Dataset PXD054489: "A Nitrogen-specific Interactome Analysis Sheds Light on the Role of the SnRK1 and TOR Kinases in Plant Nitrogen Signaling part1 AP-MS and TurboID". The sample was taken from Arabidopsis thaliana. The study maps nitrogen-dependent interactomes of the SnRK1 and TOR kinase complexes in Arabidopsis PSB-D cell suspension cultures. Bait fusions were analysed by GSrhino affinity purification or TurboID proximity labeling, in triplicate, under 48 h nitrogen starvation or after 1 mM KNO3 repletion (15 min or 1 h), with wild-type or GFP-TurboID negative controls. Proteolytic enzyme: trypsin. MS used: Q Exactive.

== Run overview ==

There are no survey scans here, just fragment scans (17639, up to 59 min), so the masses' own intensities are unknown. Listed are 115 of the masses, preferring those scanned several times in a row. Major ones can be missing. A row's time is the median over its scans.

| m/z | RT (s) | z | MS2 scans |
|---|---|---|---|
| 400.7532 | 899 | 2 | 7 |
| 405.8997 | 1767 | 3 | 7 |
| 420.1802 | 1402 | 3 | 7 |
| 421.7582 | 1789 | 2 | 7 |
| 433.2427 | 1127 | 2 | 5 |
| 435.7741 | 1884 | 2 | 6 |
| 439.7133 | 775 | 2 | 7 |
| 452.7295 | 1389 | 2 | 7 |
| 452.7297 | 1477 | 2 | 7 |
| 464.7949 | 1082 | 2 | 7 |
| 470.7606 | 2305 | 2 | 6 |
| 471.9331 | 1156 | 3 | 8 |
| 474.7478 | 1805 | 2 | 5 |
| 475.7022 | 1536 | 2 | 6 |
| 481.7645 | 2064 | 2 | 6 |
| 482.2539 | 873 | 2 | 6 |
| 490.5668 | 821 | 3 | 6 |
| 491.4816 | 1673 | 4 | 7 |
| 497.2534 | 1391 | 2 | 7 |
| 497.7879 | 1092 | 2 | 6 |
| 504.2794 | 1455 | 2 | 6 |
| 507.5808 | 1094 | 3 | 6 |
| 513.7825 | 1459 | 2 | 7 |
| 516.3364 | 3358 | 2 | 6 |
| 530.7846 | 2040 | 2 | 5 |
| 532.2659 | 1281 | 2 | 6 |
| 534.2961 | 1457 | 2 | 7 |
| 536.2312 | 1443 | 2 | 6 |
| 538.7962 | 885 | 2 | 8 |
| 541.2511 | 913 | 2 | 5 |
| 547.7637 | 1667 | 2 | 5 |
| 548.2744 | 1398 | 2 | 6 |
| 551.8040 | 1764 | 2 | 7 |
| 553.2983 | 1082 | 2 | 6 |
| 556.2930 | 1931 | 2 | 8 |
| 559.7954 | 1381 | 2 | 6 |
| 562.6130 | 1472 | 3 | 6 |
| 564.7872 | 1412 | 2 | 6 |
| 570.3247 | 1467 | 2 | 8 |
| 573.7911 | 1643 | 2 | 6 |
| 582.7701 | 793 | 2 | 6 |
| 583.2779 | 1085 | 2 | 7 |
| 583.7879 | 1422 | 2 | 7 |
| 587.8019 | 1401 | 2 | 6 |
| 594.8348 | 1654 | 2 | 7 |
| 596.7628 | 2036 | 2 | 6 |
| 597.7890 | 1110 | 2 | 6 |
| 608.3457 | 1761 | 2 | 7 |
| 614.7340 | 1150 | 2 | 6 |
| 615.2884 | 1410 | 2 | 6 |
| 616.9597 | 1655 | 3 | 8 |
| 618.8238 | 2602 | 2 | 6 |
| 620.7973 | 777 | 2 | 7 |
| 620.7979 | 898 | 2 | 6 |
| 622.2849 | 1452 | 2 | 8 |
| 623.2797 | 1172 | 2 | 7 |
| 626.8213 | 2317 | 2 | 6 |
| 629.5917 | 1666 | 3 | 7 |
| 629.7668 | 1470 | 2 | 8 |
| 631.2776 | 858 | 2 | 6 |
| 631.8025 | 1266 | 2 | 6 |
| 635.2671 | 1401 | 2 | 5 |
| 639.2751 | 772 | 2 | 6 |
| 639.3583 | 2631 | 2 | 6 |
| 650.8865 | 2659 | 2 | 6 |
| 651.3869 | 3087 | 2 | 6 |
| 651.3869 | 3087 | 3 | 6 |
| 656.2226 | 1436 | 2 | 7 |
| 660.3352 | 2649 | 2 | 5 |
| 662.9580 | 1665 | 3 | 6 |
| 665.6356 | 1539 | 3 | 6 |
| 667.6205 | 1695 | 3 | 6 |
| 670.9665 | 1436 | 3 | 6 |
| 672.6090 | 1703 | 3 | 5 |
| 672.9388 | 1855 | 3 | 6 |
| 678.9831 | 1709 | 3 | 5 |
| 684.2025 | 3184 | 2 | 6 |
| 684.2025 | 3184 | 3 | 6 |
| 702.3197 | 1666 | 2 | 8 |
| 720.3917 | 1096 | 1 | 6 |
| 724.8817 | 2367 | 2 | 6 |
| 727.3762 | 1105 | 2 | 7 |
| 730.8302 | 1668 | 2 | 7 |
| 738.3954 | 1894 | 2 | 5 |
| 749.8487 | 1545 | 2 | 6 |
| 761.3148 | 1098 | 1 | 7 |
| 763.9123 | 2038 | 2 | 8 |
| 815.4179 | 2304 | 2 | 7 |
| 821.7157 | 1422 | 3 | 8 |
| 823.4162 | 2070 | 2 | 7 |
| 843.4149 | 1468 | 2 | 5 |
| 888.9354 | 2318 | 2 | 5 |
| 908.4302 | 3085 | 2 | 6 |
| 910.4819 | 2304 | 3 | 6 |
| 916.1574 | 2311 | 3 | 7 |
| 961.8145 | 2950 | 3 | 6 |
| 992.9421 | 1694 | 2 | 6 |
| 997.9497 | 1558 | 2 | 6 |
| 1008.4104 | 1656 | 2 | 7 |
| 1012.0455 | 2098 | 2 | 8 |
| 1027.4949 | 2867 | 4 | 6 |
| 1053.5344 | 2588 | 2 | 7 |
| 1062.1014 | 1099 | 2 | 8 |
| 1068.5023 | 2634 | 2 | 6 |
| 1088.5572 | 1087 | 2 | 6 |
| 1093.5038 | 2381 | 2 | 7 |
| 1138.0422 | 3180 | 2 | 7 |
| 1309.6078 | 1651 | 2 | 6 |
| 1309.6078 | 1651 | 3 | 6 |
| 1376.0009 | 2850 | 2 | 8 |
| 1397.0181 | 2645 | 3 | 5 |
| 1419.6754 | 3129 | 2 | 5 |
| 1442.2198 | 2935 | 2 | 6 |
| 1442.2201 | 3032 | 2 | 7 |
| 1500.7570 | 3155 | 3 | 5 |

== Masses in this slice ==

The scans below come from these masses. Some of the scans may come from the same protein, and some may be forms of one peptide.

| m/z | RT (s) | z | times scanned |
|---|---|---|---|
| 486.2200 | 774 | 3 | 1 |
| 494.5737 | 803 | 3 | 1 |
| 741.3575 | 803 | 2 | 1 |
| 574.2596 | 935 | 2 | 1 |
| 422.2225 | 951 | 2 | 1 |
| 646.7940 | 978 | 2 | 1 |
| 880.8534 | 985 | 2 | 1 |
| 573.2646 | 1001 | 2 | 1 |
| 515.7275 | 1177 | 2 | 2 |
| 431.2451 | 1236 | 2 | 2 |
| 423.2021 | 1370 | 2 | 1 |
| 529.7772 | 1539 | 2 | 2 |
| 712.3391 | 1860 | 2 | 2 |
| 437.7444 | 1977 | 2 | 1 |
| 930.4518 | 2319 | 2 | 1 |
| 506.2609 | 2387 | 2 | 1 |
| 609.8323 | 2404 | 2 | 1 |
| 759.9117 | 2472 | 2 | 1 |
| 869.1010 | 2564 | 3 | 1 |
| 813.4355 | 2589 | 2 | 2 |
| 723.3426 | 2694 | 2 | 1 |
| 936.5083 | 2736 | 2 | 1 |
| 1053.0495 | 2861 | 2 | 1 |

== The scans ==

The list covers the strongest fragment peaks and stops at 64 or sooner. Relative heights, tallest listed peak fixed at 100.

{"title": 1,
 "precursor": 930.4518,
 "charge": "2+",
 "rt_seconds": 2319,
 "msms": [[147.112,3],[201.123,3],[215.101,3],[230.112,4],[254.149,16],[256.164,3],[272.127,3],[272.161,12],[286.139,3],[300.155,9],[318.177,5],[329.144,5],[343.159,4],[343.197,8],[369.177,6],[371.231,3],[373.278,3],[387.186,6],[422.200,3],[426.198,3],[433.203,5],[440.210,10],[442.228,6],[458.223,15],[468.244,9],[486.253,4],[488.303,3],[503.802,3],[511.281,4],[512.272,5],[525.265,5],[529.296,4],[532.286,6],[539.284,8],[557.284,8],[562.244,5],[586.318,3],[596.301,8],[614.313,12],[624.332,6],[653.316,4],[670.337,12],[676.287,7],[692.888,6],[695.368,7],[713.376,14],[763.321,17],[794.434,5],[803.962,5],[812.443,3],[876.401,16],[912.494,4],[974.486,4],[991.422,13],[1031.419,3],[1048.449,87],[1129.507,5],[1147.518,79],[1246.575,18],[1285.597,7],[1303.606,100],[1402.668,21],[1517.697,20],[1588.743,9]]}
Peptide candidates:
#1 ASLADVGVVGDLSNEDGNK (0.99)
From: Clathrin interactor EPSIN 1 (EPSIN1, Q8VY07)
Ion assignments: y1 (147.112), SL internal (201.123), DV internal (215.101), b3-H2O (254.149), VGV internal (256.164), b3 (272.161), ADV internal (286.139), LAD internal (300.155), y3 (318.177), ADVG internal (343.159), b4 (343.197), SLAD internal (387.186), y4 (433.203), b5-H2O (440.210), b5 (458.223), a6 (529.296), b6-H2O (539.284), b6 (557.284), y5 (562.244), a7 (586.318), b7-H2O (596.301), b7 (614.313), y6 (676.287), b8-H2O (695.368), b8 (713.376), y7 (763.321), b9-H2O (794.434), b9 (812.443), y8 (876.401), y9 (991.422), y10-NH3 (1031.419), y10 (1048.449), y11-H2O (1129.507), y11 (1147.518), y12 (1246.575), y13-H2O (1285.597), y13 (1303.606), y14 (1402.668), y15 (1517.697), y16 (1588.743)

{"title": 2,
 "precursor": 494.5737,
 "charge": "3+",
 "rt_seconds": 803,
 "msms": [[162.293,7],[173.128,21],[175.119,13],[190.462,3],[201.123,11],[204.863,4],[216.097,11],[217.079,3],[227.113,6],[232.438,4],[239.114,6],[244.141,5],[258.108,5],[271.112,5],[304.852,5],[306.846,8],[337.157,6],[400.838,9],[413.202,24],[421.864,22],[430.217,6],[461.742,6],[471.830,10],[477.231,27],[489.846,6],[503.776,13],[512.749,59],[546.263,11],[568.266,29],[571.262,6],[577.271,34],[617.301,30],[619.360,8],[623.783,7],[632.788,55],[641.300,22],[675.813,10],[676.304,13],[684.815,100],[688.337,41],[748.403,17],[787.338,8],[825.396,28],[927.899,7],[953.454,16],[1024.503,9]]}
Peptide candidates:
#1 LSQEAGAHAAQNER (0.99)
From: BTB/POZ domain-containing protein At5g48800 (At5g48800, Q9FKB6)
Ion assignments: a2 (173.128), y1 (175.119), b2 (201.123), SQ internal (216.097), QE internal (258.108), y7++ (413.202), y9++ (477.231), y10++ (512.749), y4 (546.263), b6-H2O (568.266), y11++ (577.271), y5 (617.301), y12-NH3++ (632.788), y12++ (641.300), y13-H2O++ (675.813), y13-NH3++ (676.304), y13++ (684.815), y6 (688.337), y7 (825.396), y9 (953.454)

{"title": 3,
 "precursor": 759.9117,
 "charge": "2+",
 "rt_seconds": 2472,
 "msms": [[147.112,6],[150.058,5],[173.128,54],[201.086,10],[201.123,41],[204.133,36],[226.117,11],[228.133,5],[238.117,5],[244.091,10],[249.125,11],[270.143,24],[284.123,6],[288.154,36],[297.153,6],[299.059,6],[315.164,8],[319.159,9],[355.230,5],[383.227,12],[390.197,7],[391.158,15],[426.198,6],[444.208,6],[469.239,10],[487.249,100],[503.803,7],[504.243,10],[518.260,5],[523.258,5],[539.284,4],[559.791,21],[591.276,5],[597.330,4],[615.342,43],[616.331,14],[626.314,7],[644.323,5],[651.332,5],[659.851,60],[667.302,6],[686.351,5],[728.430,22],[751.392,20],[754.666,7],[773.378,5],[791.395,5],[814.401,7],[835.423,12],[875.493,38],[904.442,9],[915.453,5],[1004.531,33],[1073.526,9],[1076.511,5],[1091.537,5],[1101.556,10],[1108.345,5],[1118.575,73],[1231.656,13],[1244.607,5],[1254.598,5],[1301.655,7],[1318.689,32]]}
Peptide candidates:
#1 SLSINEFLKPADGK (0.99)
From: RGG repeats nuclear RNA binding protein B (RGGB, O23593) (or a close relative)
Ion assignments: y1 (147.112), a2 (173.128), b2 (201.123), y2 (204.133), IN internal (228.133), NE internal (244.091), b3-H2O (270.143), PAD internal (284.123), b3 (288.154), SIN-H2O internal (297.153), SIN internal (315.164), y3 (319.159), b4-H2O (383.227), y4 (390.197), NEF internal (391.158), SINE internal (444.208), y5-H2O (469.239), y5 (487.249), INEF internal (504.243), y10++ (559.791), y6-H2O (597.330), y6 (615.342), y11++ (616.331), b6-H2O (626.314), b6 (644.323), y12-NH3++ (651.332), y12++ (659.851), y7 (728.430), precursor-NH3++ (751.392), b7-H2O (773.378), b7 (791.395), y8 (875.493), y9 (1004.531), y10-NH3 (1101.556), y10 (1118.575), y11 (1231.656), y12-NH3 (1301.655), y12 (1318.689)

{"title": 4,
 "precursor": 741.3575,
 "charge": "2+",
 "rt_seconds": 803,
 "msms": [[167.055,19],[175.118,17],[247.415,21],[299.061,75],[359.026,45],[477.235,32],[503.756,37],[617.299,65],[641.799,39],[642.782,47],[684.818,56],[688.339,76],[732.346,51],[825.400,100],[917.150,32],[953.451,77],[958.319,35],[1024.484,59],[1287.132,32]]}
The same neutral mass as scan 2, at another charge and at about the same time. Recurring here: scan 2's y1, y5, y6, y7, y9, y9++ and y13++.
Peptide candidates:
#1 LSQEAGAHAAQNER (0.99)
From: BTB/POZ domain-containing protein At5g48800 (At5g48800, Q9FKB6)
Ion assignments: y1 (175.118), y9++ (477.235), y5 (617.299), y13++ (684.818), y6 (688.339), precursor-H2O++ (732.346), y7 (825.400), y9 (953.451), y10 (1024.484)

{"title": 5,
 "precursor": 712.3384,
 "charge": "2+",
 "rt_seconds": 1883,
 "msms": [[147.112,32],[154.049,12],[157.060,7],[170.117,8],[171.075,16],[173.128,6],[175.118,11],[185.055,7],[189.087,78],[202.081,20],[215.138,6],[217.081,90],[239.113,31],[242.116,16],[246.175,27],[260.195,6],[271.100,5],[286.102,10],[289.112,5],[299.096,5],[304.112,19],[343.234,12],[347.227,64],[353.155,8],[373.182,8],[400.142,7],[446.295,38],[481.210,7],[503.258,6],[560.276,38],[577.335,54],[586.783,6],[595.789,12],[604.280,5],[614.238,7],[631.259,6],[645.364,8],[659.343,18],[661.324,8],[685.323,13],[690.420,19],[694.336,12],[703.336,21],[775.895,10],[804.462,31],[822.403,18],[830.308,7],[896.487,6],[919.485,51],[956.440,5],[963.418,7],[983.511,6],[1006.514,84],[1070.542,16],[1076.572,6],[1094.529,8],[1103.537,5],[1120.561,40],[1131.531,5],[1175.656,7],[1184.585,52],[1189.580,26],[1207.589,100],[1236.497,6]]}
Peptide candidates:
#1 SESNSDNLMVTVK (0.99)
From: Glutamate decarboxylase 1 (GAD1, Q42521)
Ion assignments: y1 (147.112), a2 (189.087), SN internal (202.081), b2 (217.081), SNS-H2O internal (271.100), b3-H2O (286.102), SNS internal (289.112), b3 (304.112), y3 (347.227), b4-H2O (400.142), y4 (446.295), y5 (577.335), y11-NH3++ (595.789), y6 (690.420), precursor-H2O++ (703.336), y7 (804.462), b8-NH3 (830.308), y8 (919.485), y9 (1006.514), y10-NH3 (1103.537), y10 (1120.561), y11-H2O (1189.580), y11 (1207.589)

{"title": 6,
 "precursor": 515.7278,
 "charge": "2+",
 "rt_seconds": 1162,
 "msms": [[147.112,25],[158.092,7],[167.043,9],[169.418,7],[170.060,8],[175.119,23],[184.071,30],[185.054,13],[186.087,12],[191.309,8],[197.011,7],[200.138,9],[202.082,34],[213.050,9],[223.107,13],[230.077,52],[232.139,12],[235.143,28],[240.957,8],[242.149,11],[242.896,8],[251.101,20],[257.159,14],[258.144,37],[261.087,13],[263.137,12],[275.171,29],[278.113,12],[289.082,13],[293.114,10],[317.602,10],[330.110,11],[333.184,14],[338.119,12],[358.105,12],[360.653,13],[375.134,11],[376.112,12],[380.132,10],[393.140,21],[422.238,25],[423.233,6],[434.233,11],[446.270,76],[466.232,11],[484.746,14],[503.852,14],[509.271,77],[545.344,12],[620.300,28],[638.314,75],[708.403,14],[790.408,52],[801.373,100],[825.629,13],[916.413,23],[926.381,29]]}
Peptide candidates:
#1 NDYESFQK (0.99)
From: Clathrin interactor EPSIN 1 (EPSIN1, Q8VY07)
Ion assignments: y1 (147.112), a2 (202.082), b2-NH3 (213.050), b2 (230.077), y2-H2O (257.159), y2-NH3 (258.144), y2 (275.171), YE internal (293.114), b3-H2O (375.134), b3-NH3 (376.112), b3 (393.140), y3 (422.238), y4 (509.271), y5-H2O (620.300), y5 (638.314), y6 (801.373), y7 (916.413)

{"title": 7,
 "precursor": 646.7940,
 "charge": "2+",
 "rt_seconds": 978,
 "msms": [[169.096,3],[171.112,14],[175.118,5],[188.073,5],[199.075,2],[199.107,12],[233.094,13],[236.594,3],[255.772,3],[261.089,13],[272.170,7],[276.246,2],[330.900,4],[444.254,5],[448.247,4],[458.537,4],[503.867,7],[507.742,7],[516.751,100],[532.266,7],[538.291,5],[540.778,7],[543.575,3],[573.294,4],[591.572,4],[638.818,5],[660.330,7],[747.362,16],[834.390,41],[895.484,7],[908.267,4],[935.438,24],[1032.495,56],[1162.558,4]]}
Peptide candidates:
#1 MEPTSSSEATPR (0.99)
From: Transcription factor 25 (At2g46900, A0A178VSX5)
Ion assignments: PT-CO internal (171.112), y1 (175.118), PT internal (199.107), a2 (233.094), b2 (261.089), y2 (272.170), y4 (444.254), y10-H2O++ (507.742), y10++ (516.751), y5 (573.294), y6 (660.330), y7 (747.362), y8 (834.390), y9 (935.438), y10 (1032.495)

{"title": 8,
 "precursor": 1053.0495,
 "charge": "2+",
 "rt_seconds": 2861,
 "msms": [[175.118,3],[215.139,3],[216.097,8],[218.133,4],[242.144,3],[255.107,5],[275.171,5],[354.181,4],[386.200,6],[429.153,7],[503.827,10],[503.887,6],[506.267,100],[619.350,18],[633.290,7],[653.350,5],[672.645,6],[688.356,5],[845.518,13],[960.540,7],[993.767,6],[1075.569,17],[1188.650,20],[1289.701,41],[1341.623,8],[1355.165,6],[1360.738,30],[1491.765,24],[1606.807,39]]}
Peptide candidates:
#1 LGSQLDMATLDDLLIPSFR (0.99)
From: BTB/POZ domain-containing protein At5g48800 (At5g48800, Q9FKB6)
Ion assignments: y1 (175.118), TL internal (215.139), SQ internal (216.097), b4 (386.200), y4 (506.267), y5 (619.350), y7 (845.518), y8 (960.540), y9 (1075.569), y10 (1188.650), y11 (1289.701), y12 (1360.738), y13 (1491.765), y14 (1606.807)

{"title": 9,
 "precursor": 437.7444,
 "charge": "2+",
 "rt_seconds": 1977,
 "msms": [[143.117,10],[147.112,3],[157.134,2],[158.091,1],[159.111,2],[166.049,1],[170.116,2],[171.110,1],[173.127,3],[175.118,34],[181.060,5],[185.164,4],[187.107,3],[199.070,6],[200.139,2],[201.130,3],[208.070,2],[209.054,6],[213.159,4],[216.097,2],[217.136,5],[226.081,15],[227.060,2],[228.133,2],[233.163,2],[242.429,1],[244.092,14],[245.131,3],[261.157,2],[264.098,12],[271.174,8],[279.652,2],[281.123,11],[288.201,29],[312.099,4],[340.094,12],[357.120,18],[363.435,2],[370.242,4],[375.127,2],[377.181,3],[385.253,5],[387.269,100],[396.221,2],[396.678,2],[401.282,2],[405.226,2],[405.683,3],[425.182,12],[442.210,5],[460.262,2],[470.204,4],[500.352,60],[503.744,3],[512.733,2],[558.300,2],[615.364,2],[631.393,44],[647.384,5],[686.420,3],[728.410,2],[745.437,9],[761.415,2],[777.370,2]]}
Peptide candidates:
#1 ENMIVLR (0.99)
From: Glutamate decarboxylase 1 (GAD1, Q42521)
Ion assignments: y1-NH3 (158.091), y1 (175.118), IV-CO internal (185.164), IV internal (213.159), a2 (216.097), MI-CO internal (217.136), b2-H2O (226.081), b2 (244.092), MI internal (245.131), y2-NH3 (271.174), y2 (288.201), b3-H2O (357.120), y3-NH3 (370.242), b3 (375.127), y3 (387.269), b4-H2O (470.204), y4 (500.352), y5 (631.393), y6-NH3 (728.410), y6 (745.437)

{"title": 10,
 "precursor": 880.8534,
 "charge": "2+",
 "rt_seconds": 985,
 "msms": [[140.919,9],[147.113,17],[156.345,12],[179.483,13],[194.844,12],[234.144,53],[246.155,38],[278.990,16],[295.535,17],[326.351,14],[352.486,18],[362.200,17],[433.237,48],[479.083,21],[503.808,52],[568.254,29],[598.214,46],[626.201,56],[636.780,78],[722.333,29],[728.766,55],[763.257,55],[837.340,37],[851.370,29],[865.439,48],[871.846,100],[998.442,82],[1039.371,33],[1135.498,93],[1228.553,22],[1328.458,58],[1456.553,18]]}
Peptide candidates:
#1 [Acetyl]-SDDEHHFESSDAGASK (0.99)
From: Eukaryotic translation initiation factor 5A-3 (ELF5A-3, Q9C505)
Ion assignments: y1 (147.113), y2 (234.144), y4 (362.200), y5 (433.237), y11++ (568.254), b10-H2O++ (598.214), b5 (626.201), y12++ (636.780), y8 (722.333), b13++ (728.766), b6 (763.257), y9 (851.370), precursor-H2O++ (871.846), y10 (998.442), b8 (1039.371), y11 (1135.498), b11 (1328.458)

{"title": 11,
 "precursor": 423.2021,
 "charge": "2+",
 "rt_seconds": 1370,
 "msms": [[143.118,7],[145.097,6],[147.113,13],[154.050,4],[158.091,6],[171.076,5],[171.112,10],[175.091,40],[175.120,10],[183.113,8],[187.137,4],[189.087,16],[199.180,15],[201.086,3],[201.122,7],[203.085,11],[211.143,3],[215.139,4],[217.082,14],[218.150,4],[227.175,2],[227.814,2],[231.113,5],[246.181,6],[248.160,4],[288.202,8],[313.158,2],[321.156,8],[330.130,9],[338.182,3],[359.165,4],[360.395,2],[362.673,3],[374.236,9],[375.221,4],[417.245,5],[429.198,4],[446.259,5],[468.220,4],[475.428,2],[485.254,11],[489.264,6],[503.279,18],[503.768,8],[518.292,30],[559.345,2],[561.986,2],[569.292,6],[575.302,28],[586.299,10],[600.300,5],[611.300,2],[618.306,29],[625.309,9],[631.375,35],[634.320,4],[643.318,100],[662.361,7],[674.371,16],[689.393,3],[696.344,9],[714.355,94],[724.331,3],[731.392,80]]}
Peptide candidates: unknown

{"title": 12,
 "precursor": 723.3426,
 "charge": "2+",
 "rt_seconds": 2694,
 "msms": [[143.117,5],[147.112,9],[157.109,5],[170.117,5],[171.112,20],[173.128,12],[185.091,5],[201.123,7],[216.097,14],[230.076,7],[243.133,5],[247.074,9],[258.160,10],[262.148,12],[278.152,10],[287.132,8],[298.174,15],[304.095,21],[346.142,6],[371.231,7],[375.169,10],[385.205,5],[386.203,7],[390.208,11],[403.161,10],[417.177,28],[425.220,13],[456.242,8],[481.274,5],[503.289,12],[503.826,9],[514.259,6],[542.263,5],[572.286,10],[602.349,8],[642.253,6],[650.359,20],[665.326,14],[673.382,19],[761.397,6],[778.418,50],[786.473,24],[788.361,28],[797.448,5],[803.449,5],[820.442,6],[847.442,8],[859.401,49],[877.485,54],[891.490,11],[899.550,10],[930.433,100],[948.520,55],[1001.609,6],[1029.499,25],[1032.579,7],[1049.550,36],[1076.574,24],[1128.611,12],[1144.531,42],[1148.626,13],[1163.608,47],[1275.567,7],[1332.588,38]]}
Peptide candidates:
#1 IGMDVAASEFFMK (0.99)
From: Enolase 1, chloroplastic (ENO1, Q9C9C4)
Ion assignments: a2 (143.117), y1 (147.112), b2 (171.112), y2 (278.152), GMD internal (304.095), MDV internal (346.142), GMDV internal (403.161), b4 (417.177), y3 (425.220), y4 (572.286), y6 (788.361), y7 (859.401), y8 (930.433), y9 (1029.499), y10 (1144.531), y11 (1275.567), y12 (1332.588)
Likely also present: LGISQAVQFLQSR, 2+, precursor 723.91. Ions: y2 (262.148), y3 (390.208), y4 (503.289), y5 (650.359), y6 (778.418), b8 (797.448), y7 (877.485), y8 (948.520), y9 (1076.574), y10 (1163.608)

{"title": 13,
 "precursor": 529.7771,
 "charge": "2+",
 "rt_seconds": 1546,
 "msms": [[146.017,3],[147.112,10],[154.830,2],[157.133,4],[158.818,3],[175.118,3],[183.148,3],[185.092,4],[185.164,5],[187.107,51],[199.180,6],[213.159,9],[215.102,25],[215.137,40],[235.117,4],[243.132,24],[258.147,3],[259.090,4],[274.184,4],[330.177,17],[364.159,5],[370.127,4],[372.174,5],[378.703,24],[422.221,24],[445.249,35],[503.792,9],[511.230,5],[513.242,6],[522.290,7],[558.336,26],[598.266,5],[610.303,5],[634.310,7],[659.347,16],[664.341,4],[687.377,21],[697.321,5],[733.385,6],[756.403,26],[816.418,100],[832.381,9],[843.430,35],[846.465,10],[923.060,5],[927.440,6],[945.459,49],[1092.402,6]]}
Peptide candidates:
#1 IEEELGNVR (0.99)
From: Enolase 1, chloroplastic (ENO1, Q9C9C4)
Ion assignments: y1 (175.118), a2 (215.137), b2 (243.132), EE internal (259.090), y2 (274.184), b3 (372.174), y4 (445.249), y5 (558.336), y6 (687.377), y7 (816.418), y8-H2O (927.440), y8 (945.459)

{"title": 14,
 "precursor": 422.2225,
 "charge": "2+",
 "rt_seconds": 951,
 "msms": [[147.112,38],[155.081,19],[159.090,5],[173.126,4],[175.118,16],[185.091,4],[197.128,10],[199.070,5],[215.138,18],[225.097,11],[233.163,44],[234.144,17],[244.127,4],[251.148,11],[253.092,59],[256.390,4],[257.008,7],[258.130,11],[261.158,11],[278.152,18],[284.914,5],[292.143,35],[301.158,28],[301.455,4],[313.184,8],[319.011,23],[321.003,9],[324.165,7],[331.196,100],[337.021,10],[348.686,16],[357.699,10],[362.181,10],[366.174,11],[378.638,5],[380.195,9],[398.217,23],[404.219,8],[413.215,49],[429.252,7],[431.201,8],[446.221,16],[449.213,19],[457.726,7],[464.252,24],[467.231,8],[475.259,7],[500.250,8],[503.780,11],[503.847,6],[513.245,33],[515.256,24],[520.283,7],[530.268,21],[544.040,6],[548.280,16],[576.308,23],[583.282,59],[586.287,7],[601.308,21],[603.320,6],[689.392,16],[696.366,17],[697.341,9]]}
Peptide candidates:
#1 FLHDPSK (0.99)
From: Selenium-binding protein 1 (SBP1, O23264) (or a close relative)
Ion assignments: y1 (147.112), PS internal (185.091), HD-CO internal (225.097), a2 (233.163), y2 (234.144), LH internal (251.148), HD internal (253.092), b2 (261.158), y5++ (292.143), y3-H2O (313.184), y3 (331.196), y6++ (348.686), LHD internal (366.174), b3 (398.217), precursor-H2O++ (413.215), y4 (446.221), b4 (513.245), y5 (583.282), y6 (696.366)

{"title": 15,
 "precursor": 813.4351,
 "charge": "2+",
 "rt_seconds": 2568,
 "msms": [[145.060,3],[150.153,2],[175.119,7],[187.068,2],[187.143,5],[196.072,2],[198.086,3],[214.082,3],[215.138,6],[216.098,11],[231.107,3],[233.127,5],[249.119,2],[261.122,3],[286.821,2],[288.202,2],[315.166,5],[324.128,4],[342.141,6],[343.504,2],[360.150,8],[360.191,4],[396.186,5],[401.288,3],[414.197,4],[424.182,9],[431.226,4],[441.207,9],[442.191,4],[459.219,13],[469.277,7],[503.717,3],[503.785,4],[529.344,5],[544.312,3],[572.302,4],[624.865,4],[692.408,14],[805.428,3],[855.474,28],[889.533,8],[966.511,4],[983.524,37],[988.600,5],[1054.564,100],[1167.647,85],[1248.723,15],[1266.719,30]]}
Peptide candidates:
#1 GSSQVIAQYYQLIR (0.99)
From: Glutamate decarboxylase 1 (GAD1, Q42521) (or a close relative)
Ion assignments: b2 (145.060), y1 (175.119), SQ-H2O internal (198.086), b3-H2O (214.082), SQ internal (216.098), y2 (288.202), SQV internal (315.166), b4-H2O (342.141), b4 (360.150), y3 (401.288), a5 (431.226), b5-H2O (441.207), b5-NH3 (442.191), b5 (459.219), y4 (529.344), b6 (572.302), y5 (692.408), y6 (855.474), y7-NH3 (966.511), y7 (983.524), y8 (1054.564), y9 (1167.647), y10 (1266.719)

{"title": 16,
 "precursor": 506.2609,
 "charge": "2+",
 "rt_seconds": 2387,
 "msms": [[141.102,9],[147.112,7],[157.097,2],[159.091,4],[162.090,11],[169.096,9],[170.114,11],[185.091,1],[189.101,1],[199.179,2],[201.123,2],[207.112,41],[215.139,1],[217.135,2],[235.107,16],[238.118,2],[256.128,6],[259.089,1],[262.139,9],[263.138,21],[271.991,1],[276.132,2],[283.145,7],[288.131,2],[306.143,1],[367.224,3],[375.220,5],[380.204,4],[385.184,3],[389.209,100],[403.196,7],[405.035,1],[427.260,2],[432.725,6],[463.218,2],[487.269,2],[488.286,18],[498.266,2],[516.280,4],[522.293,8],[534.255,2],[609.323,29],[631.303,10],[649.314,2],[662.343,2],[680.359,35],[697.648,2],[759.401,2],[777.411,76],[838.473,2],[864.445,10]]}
Peptide candidates:
#1 FSPASFLDK (0.99)
From: Diaminopimelate epimerase, chloroplastic (DAPF, Q9LFG2)
Ion assignments: PA-CO internal (141.102), y1 (147.112), SP-CO internal (157.097), PA internal (169.096), SP internal (185.091), a2 (207.112), b2 (235.107), SPA-H2O internal (238.118), SPA internal (256.128), y2 (262.139), ASF-H2O internal (288.131), ASF internal (306.143), y3 (375.220), y7-H2O++ (380.204), b4-H2O (385.184), y7++ (389.209), b4 (403.196), y8++ (432.725), SFLD internal (463.218), PASFL internal (516.280), y4 (522.293), y5 (609.323), PASFLD internal (631.303), y6-H2O (662.343), y6 (680.359), y7-H2O (759.401), y7 (777.411), y8 (864.445)

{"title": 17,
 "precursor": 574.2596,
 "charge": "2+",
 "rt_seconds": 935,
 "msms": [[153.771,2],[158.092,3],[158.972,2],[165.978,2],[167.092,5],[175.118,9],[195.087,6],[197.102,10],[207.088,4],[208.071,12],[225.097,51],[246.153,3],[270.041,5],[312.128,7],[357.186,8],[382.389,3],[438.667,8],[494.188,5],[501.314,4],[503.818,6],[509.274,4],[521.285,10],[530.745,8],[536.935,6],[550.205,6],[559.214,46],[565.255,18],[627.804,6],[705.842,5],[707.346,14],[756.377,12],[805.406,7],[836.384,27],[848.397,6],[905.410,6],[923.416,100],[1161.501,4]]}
Peptide candidates:
#1 SHSEADQFAR (0.99)
From: Protein TIC110, chloroplastic (TIC110, Q8LPR9)
Ion assignments: y1-NH3 (158.092), y1 (175.118), a2 (197.102), b2-H2O (207.088), b2 (225.097), y2 (246.153), b3 (312.128), b5-H2O (494.188), y4 (521.285), y9++ (530.745), precursor-H2O++ (565.255), y6 (707.346), y7 (836.384), y8-H2O (905.410), y8 (923.416)

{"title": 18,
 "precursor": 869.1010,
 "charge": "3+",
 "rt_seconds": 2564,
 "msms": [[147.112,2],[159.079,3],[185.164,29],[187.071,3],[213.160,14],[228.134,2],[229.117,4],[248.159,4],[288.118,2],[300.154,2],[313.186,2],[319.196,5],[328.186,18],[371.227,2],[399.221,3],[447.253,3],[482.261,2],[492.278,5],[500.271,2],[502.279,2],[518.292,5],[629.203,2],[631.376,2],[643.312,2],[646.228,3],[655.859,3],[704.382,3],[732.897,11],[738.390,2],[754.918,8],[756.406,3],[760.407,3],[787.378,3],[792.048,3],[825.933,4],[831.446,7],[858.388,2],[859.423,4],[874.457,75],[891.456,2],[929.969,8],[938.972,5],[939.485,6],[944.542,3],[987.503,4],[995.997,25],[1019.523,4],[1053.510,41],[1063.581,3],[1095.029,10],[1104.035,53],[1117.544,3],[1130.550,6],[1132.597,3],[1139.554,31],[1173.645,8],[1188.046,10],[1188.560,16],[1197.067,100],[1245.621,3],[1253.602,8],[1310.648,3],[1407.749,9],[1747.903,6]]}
Peptide candidates:
#1 VLDATDNEPWGPHGTALAEIAQATK (0.99)
From: Clathrin interactor EPSIN 1 (EPSIN1, Q8VY07)
Ion assignments: y1 (147.112), a2 (185.164), DA internal (187.071), b2 (213.160), LD internal (229.117), y2 (248.159), DAT internal (288.118), LDA internal (300.154), IAQ internal (313.186), y3 (319.196), b3 (328.186), a4 (371.227), b4 (399.221), y4 (447.253), b5-H2O (482.261), b5 (500.271), y5 (518.292), y6 (631.376), y13++ (655.859), y14++ (704.382), y15++ (732.897), y7 (760.407), y16++ (825.933), y8 (831.446), b8 (858.388), y17++ (874.457), y18-H2O++ (929.969), y18++ (938.972), y9 (944.542), y19++ (995.997), y20++ (1053.510), y21-H2O++ (1095.029), y21++ (1104.035), y22-H2O++ (1130.550), y22++ (1139.554), y12 (1173.645), y23-H2O++ (1188.046), y23-NH3++ (1188.560), y23++ (1197.067), y24++ (1253.602), y14 (1407.749), y17 (1747.903)

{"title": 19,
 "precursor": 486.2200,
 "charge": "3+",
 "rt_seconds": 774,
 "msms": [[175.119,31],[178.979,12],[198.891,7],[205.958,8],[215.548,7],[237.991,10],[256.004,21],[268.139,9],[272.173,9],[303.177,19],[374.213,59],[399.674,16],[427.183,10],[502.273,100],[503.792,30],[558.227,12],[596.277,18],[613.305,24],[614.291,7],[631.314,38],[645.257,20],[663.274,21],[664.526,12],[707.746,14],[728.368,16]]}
Peptide candidates:
#1 YTHSSSYEQAQR (0.99)
From: Transcription factor 25 (At2g46900, A0A178VSX5)
Ion assignments: y1 (175.119), y2 (303.177), y3 (374.213), y4 (502.273), b5-H2O (558.227), y5-H2O (613.305), y5-NH3 (614.291), y5 (631.314), b6-H2O (645.257), b6 (663.274)

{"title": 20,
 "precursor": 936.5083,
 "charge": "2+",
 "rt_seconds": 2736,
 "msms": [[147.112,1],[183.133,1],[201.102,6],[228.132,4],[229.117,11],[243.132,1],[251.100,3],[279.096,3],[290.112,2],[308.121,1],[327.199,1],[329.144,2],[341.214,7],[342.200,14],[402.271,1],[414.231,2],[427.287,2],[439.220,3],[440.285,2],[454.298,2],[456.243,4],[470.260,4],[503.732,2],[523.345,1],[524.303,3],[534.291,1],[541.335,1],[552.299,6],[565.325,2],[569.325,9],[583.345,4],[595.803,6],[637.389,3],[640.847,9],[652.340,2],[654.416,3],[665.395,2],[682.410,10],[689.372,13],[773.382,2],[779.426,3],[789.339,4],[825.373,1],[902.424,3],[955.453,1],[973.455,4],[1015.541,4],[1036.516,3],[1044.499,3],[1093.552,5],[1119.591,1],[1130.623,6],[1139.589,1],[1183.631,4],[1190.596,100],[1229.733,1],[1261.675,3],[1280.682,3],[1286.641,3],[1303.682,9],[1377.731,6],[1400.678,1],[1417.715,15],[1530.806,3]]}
Peptide candidates:
#1 VELLNLPGGAETFELAAK (0.99)
From: BTB/POZ domain-containing protein At5g48800 (At5g48800, Q9FKB6)
Ion assignments: y1 (147.112), LN internal (228.132), b2 (229.117), EL internal (243.132), LLN internal (341.214), b3 (342.200), y4 (402.271), LLNL internal (454.298), ELLN internal (470.260), b5-NH3 (552.299), b5 (569.325), y12++ (595.803), y13++ (652.340), a6 (654.416), b6 (682.410), y7 (779.426), y10 (1036.516), y11 (1093.552), y12 (1190.596), y13-NH3 (1286.641), y13 (1303.682), y14 (1417.715), y15 (1530.806)

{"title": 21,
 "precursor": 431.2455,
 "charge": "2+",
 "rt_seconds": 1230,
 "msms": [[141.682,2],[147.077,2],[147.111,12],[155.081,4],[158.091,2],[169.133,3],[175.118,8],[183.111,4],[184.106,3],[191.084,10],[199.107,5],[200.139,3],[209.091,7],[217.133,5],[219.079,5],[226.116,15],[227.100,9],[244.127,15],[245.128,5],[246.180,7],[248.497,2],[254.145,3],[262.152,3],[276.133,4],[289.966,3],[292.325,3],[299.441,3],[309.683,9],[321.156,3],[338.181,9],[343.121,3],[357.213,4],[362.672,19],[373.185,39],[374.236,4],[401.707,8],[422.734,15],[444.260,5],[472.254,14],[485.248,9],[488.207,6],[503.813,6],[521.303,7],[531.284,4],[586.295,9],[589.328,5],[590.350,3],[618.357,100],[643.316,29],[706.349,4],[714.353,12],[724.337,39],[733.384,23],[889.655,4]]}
Peptide candidates:
#1 KDPFQVK (0.99)
From: Clathrin interactor EPSIN 1 (EPSIN1, Q8VY07)
Ion assignments: y1 (147.111), PF-CO internal (217.133), b2-H2O (226.116), b2-NH3 (227.100), b2 (244.127), PF internal (245.128), y2 (246.180), FQ internal (276.133), y5++ (309.683), y3-NH3 (357.213), PFQ internal (373.185), y3 (374.236), precursor-NH3++ (422.734), PFQV internal (472.254), y4 (521.303), y5 (618.357), y6 (733.384)

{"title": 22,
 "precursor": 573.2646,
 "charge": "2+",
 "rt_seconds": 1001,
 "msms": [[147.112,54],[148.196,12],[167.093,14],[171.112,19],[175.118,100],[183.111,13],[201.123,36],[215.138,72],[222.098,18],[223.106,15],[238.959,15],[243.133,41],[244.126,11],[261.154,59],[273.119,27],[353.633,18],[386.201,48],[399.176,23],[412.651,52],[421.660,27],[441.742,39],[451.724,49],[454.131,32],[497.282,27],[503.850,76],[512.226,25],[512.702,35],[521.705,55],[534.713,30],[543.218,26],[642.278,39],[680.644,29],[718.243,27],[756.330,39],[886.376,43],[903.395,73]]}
Peptide candidates:
#1 LEFNHDENK (0.98)
From: Transcription factor 25 (At2g46900, A0A178VSX5)
Ion assignments: y1 (147.112), a2 (215.138), b2 (243.133), y2-NH3 (244.126), y2 (261.154), FNH internal (399.176), y5 (642.278), b6 (756.330), y7-NH3 (886.376), y7 (903.395)

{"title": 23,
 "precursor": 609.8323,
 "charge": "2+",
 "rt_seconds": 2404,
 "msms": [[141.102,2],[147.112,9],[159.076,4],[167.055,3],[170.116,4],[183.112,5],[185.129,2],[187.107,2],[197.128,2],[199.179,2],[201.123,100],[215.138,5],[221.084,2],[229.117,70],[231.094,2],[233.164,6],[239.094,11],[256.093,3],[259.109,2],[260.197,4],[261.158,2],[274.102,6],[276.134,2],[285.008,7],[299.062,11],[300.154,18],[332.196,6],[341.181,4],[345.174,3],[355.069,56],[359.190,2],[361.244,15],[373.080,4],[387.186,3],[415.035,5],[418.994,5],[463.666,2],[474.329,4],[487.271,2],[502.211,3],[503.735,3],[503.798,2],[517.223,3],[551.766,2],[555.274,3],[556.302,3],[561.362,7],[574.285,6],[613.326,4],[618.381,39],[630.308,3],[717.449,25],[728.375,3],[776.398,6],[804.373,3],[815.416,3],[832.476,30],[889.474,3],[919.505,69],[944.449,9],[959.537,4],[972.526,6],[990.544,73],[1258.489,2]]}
Peptide candidates:
#1 DLASDVGSITLK (0.99)
From: Cytochrome b5 domain-containing protein RLF (RLF, Q9LXD1)
Ion assignments: y1 (147.112), AS internal (159.076), LA internal (185.129), IT-H2O internal (197.128), a2 (201.123), IT internal (215.138), b2 (229.117), ASD-H2O internal (256.093), y2 (260.197), ASD internal (274.102), b3 (300.154), a4 (359.190), y3 (361.244), b4 (387.186), y4 (474.329), b5 (502.211), y5 (561.362), y6 (618.381), y7 (717.449), y8 (832.476), y9 (919.505), y10-H2O (972.526), y10 (990.544)

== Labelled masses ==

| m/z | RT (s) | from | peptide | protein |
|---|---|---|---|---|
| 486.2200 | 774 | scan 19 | YTHSSSYEQAQR | Transcription factor 25 (A0A178VSX5) |
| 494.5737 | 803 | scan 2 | LSQEAGAHAAQNER | At5g48800 |
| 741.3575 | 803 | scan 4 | LSQEAGAHAAQNER | At5g48800 |
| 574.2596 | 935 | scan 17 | SHSEADQFAR | TIC110 |
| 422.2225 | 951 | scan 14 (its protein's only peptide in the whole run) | FLHDPSK | SBP1 (or a close relative) (rests on one peptide) |
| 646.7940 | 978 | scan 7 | MEPTSSSEATPR | Transcription factor 25 (A0A178VSX5) |
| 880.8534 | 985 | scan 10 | [Acetyl]-SDDEHHFESSDAGASK | ELF5A-3 |
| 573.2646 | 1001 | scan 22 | LEFNHDENK | Transcription factor 25 (A0A178VSX5) |
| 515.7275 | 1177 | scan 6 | NDYESFQK | EPSIN1 |
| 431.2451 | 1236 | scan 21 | KDPFQVK | EPSIN1 |
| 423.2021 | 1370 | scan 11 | unknown | - |
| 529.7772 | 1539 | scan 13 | IEEELGNVR | ENO1 |
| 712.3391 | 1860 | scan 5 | SESNSDNLMVTVK | GAD1 |
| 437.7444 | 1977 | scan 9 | ENMIVLR | GAD1 |
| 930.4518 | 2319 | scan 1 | ASLADVGVVGDLSNEDGNK | EPSIN1 |
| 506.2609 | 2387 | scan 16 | FSPASFLDK | DAPF |
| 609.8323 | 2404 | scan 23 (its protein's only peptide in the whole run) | DLASDVGSITLK | RLF (rests on one peptide) |
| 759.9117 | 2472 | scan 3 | SLSINEFLKPADGK | RGGB (or a close relative) |
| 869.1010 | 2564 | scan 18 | VLDATDNEPWGPHGTALAEIAQATK | EPSIN1 |
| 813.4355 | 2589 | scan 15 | GSSQVIAQYYQLIR | GAD1 (or a close relative) |
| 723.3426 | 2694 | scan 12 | IGMDVAASEFFMK | ENO1 |
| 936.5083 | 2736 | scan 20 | VELLNLPGGAETFELAAK | At5g48800 |
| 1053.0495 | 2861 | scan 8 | LGSQLDMATLDDLLIPSFR | At5g48800 |

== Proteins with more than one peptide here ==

- Scans 1, 6, 18 and 21: 4 peptides of Clathrin interactor EPSIN 1 (EPSIN1, Q8VY07). These scans cover residues 32-56, 204-211, 452-458 and 481-499 of its 560 residues.
- Scans 2, 4, 8 and 20: 3 peptides of BTB/POZ domain-containing protein At5g48800 (At5g48800, Q9FKB6). These scans cover residues 83-100, 316-334 and 455-468 of its 614 residues.
- Scans 5, 9 and 15: 3 peptides of Glutamate decarboxylase 1 (GAD1, Q42521). These scans cover residues 321-334, 349-355 and 462-474 of its 502 residues. 1 of the peptides could also come from a close relative.
- Scans 7, 19 and 22: 3 peptides of Transcription factor 25 (At2g46900, A0A178VSX5). These scans cover residues 228-239, 311-319 and 409-420 of its 627 residues.
- Scans 12 and 13: 2 peptides of Enolase 1, chloroplastic (ENO1, Q9C9C4). These scans cover residues 287-299 and 460-468 of its 477 residues.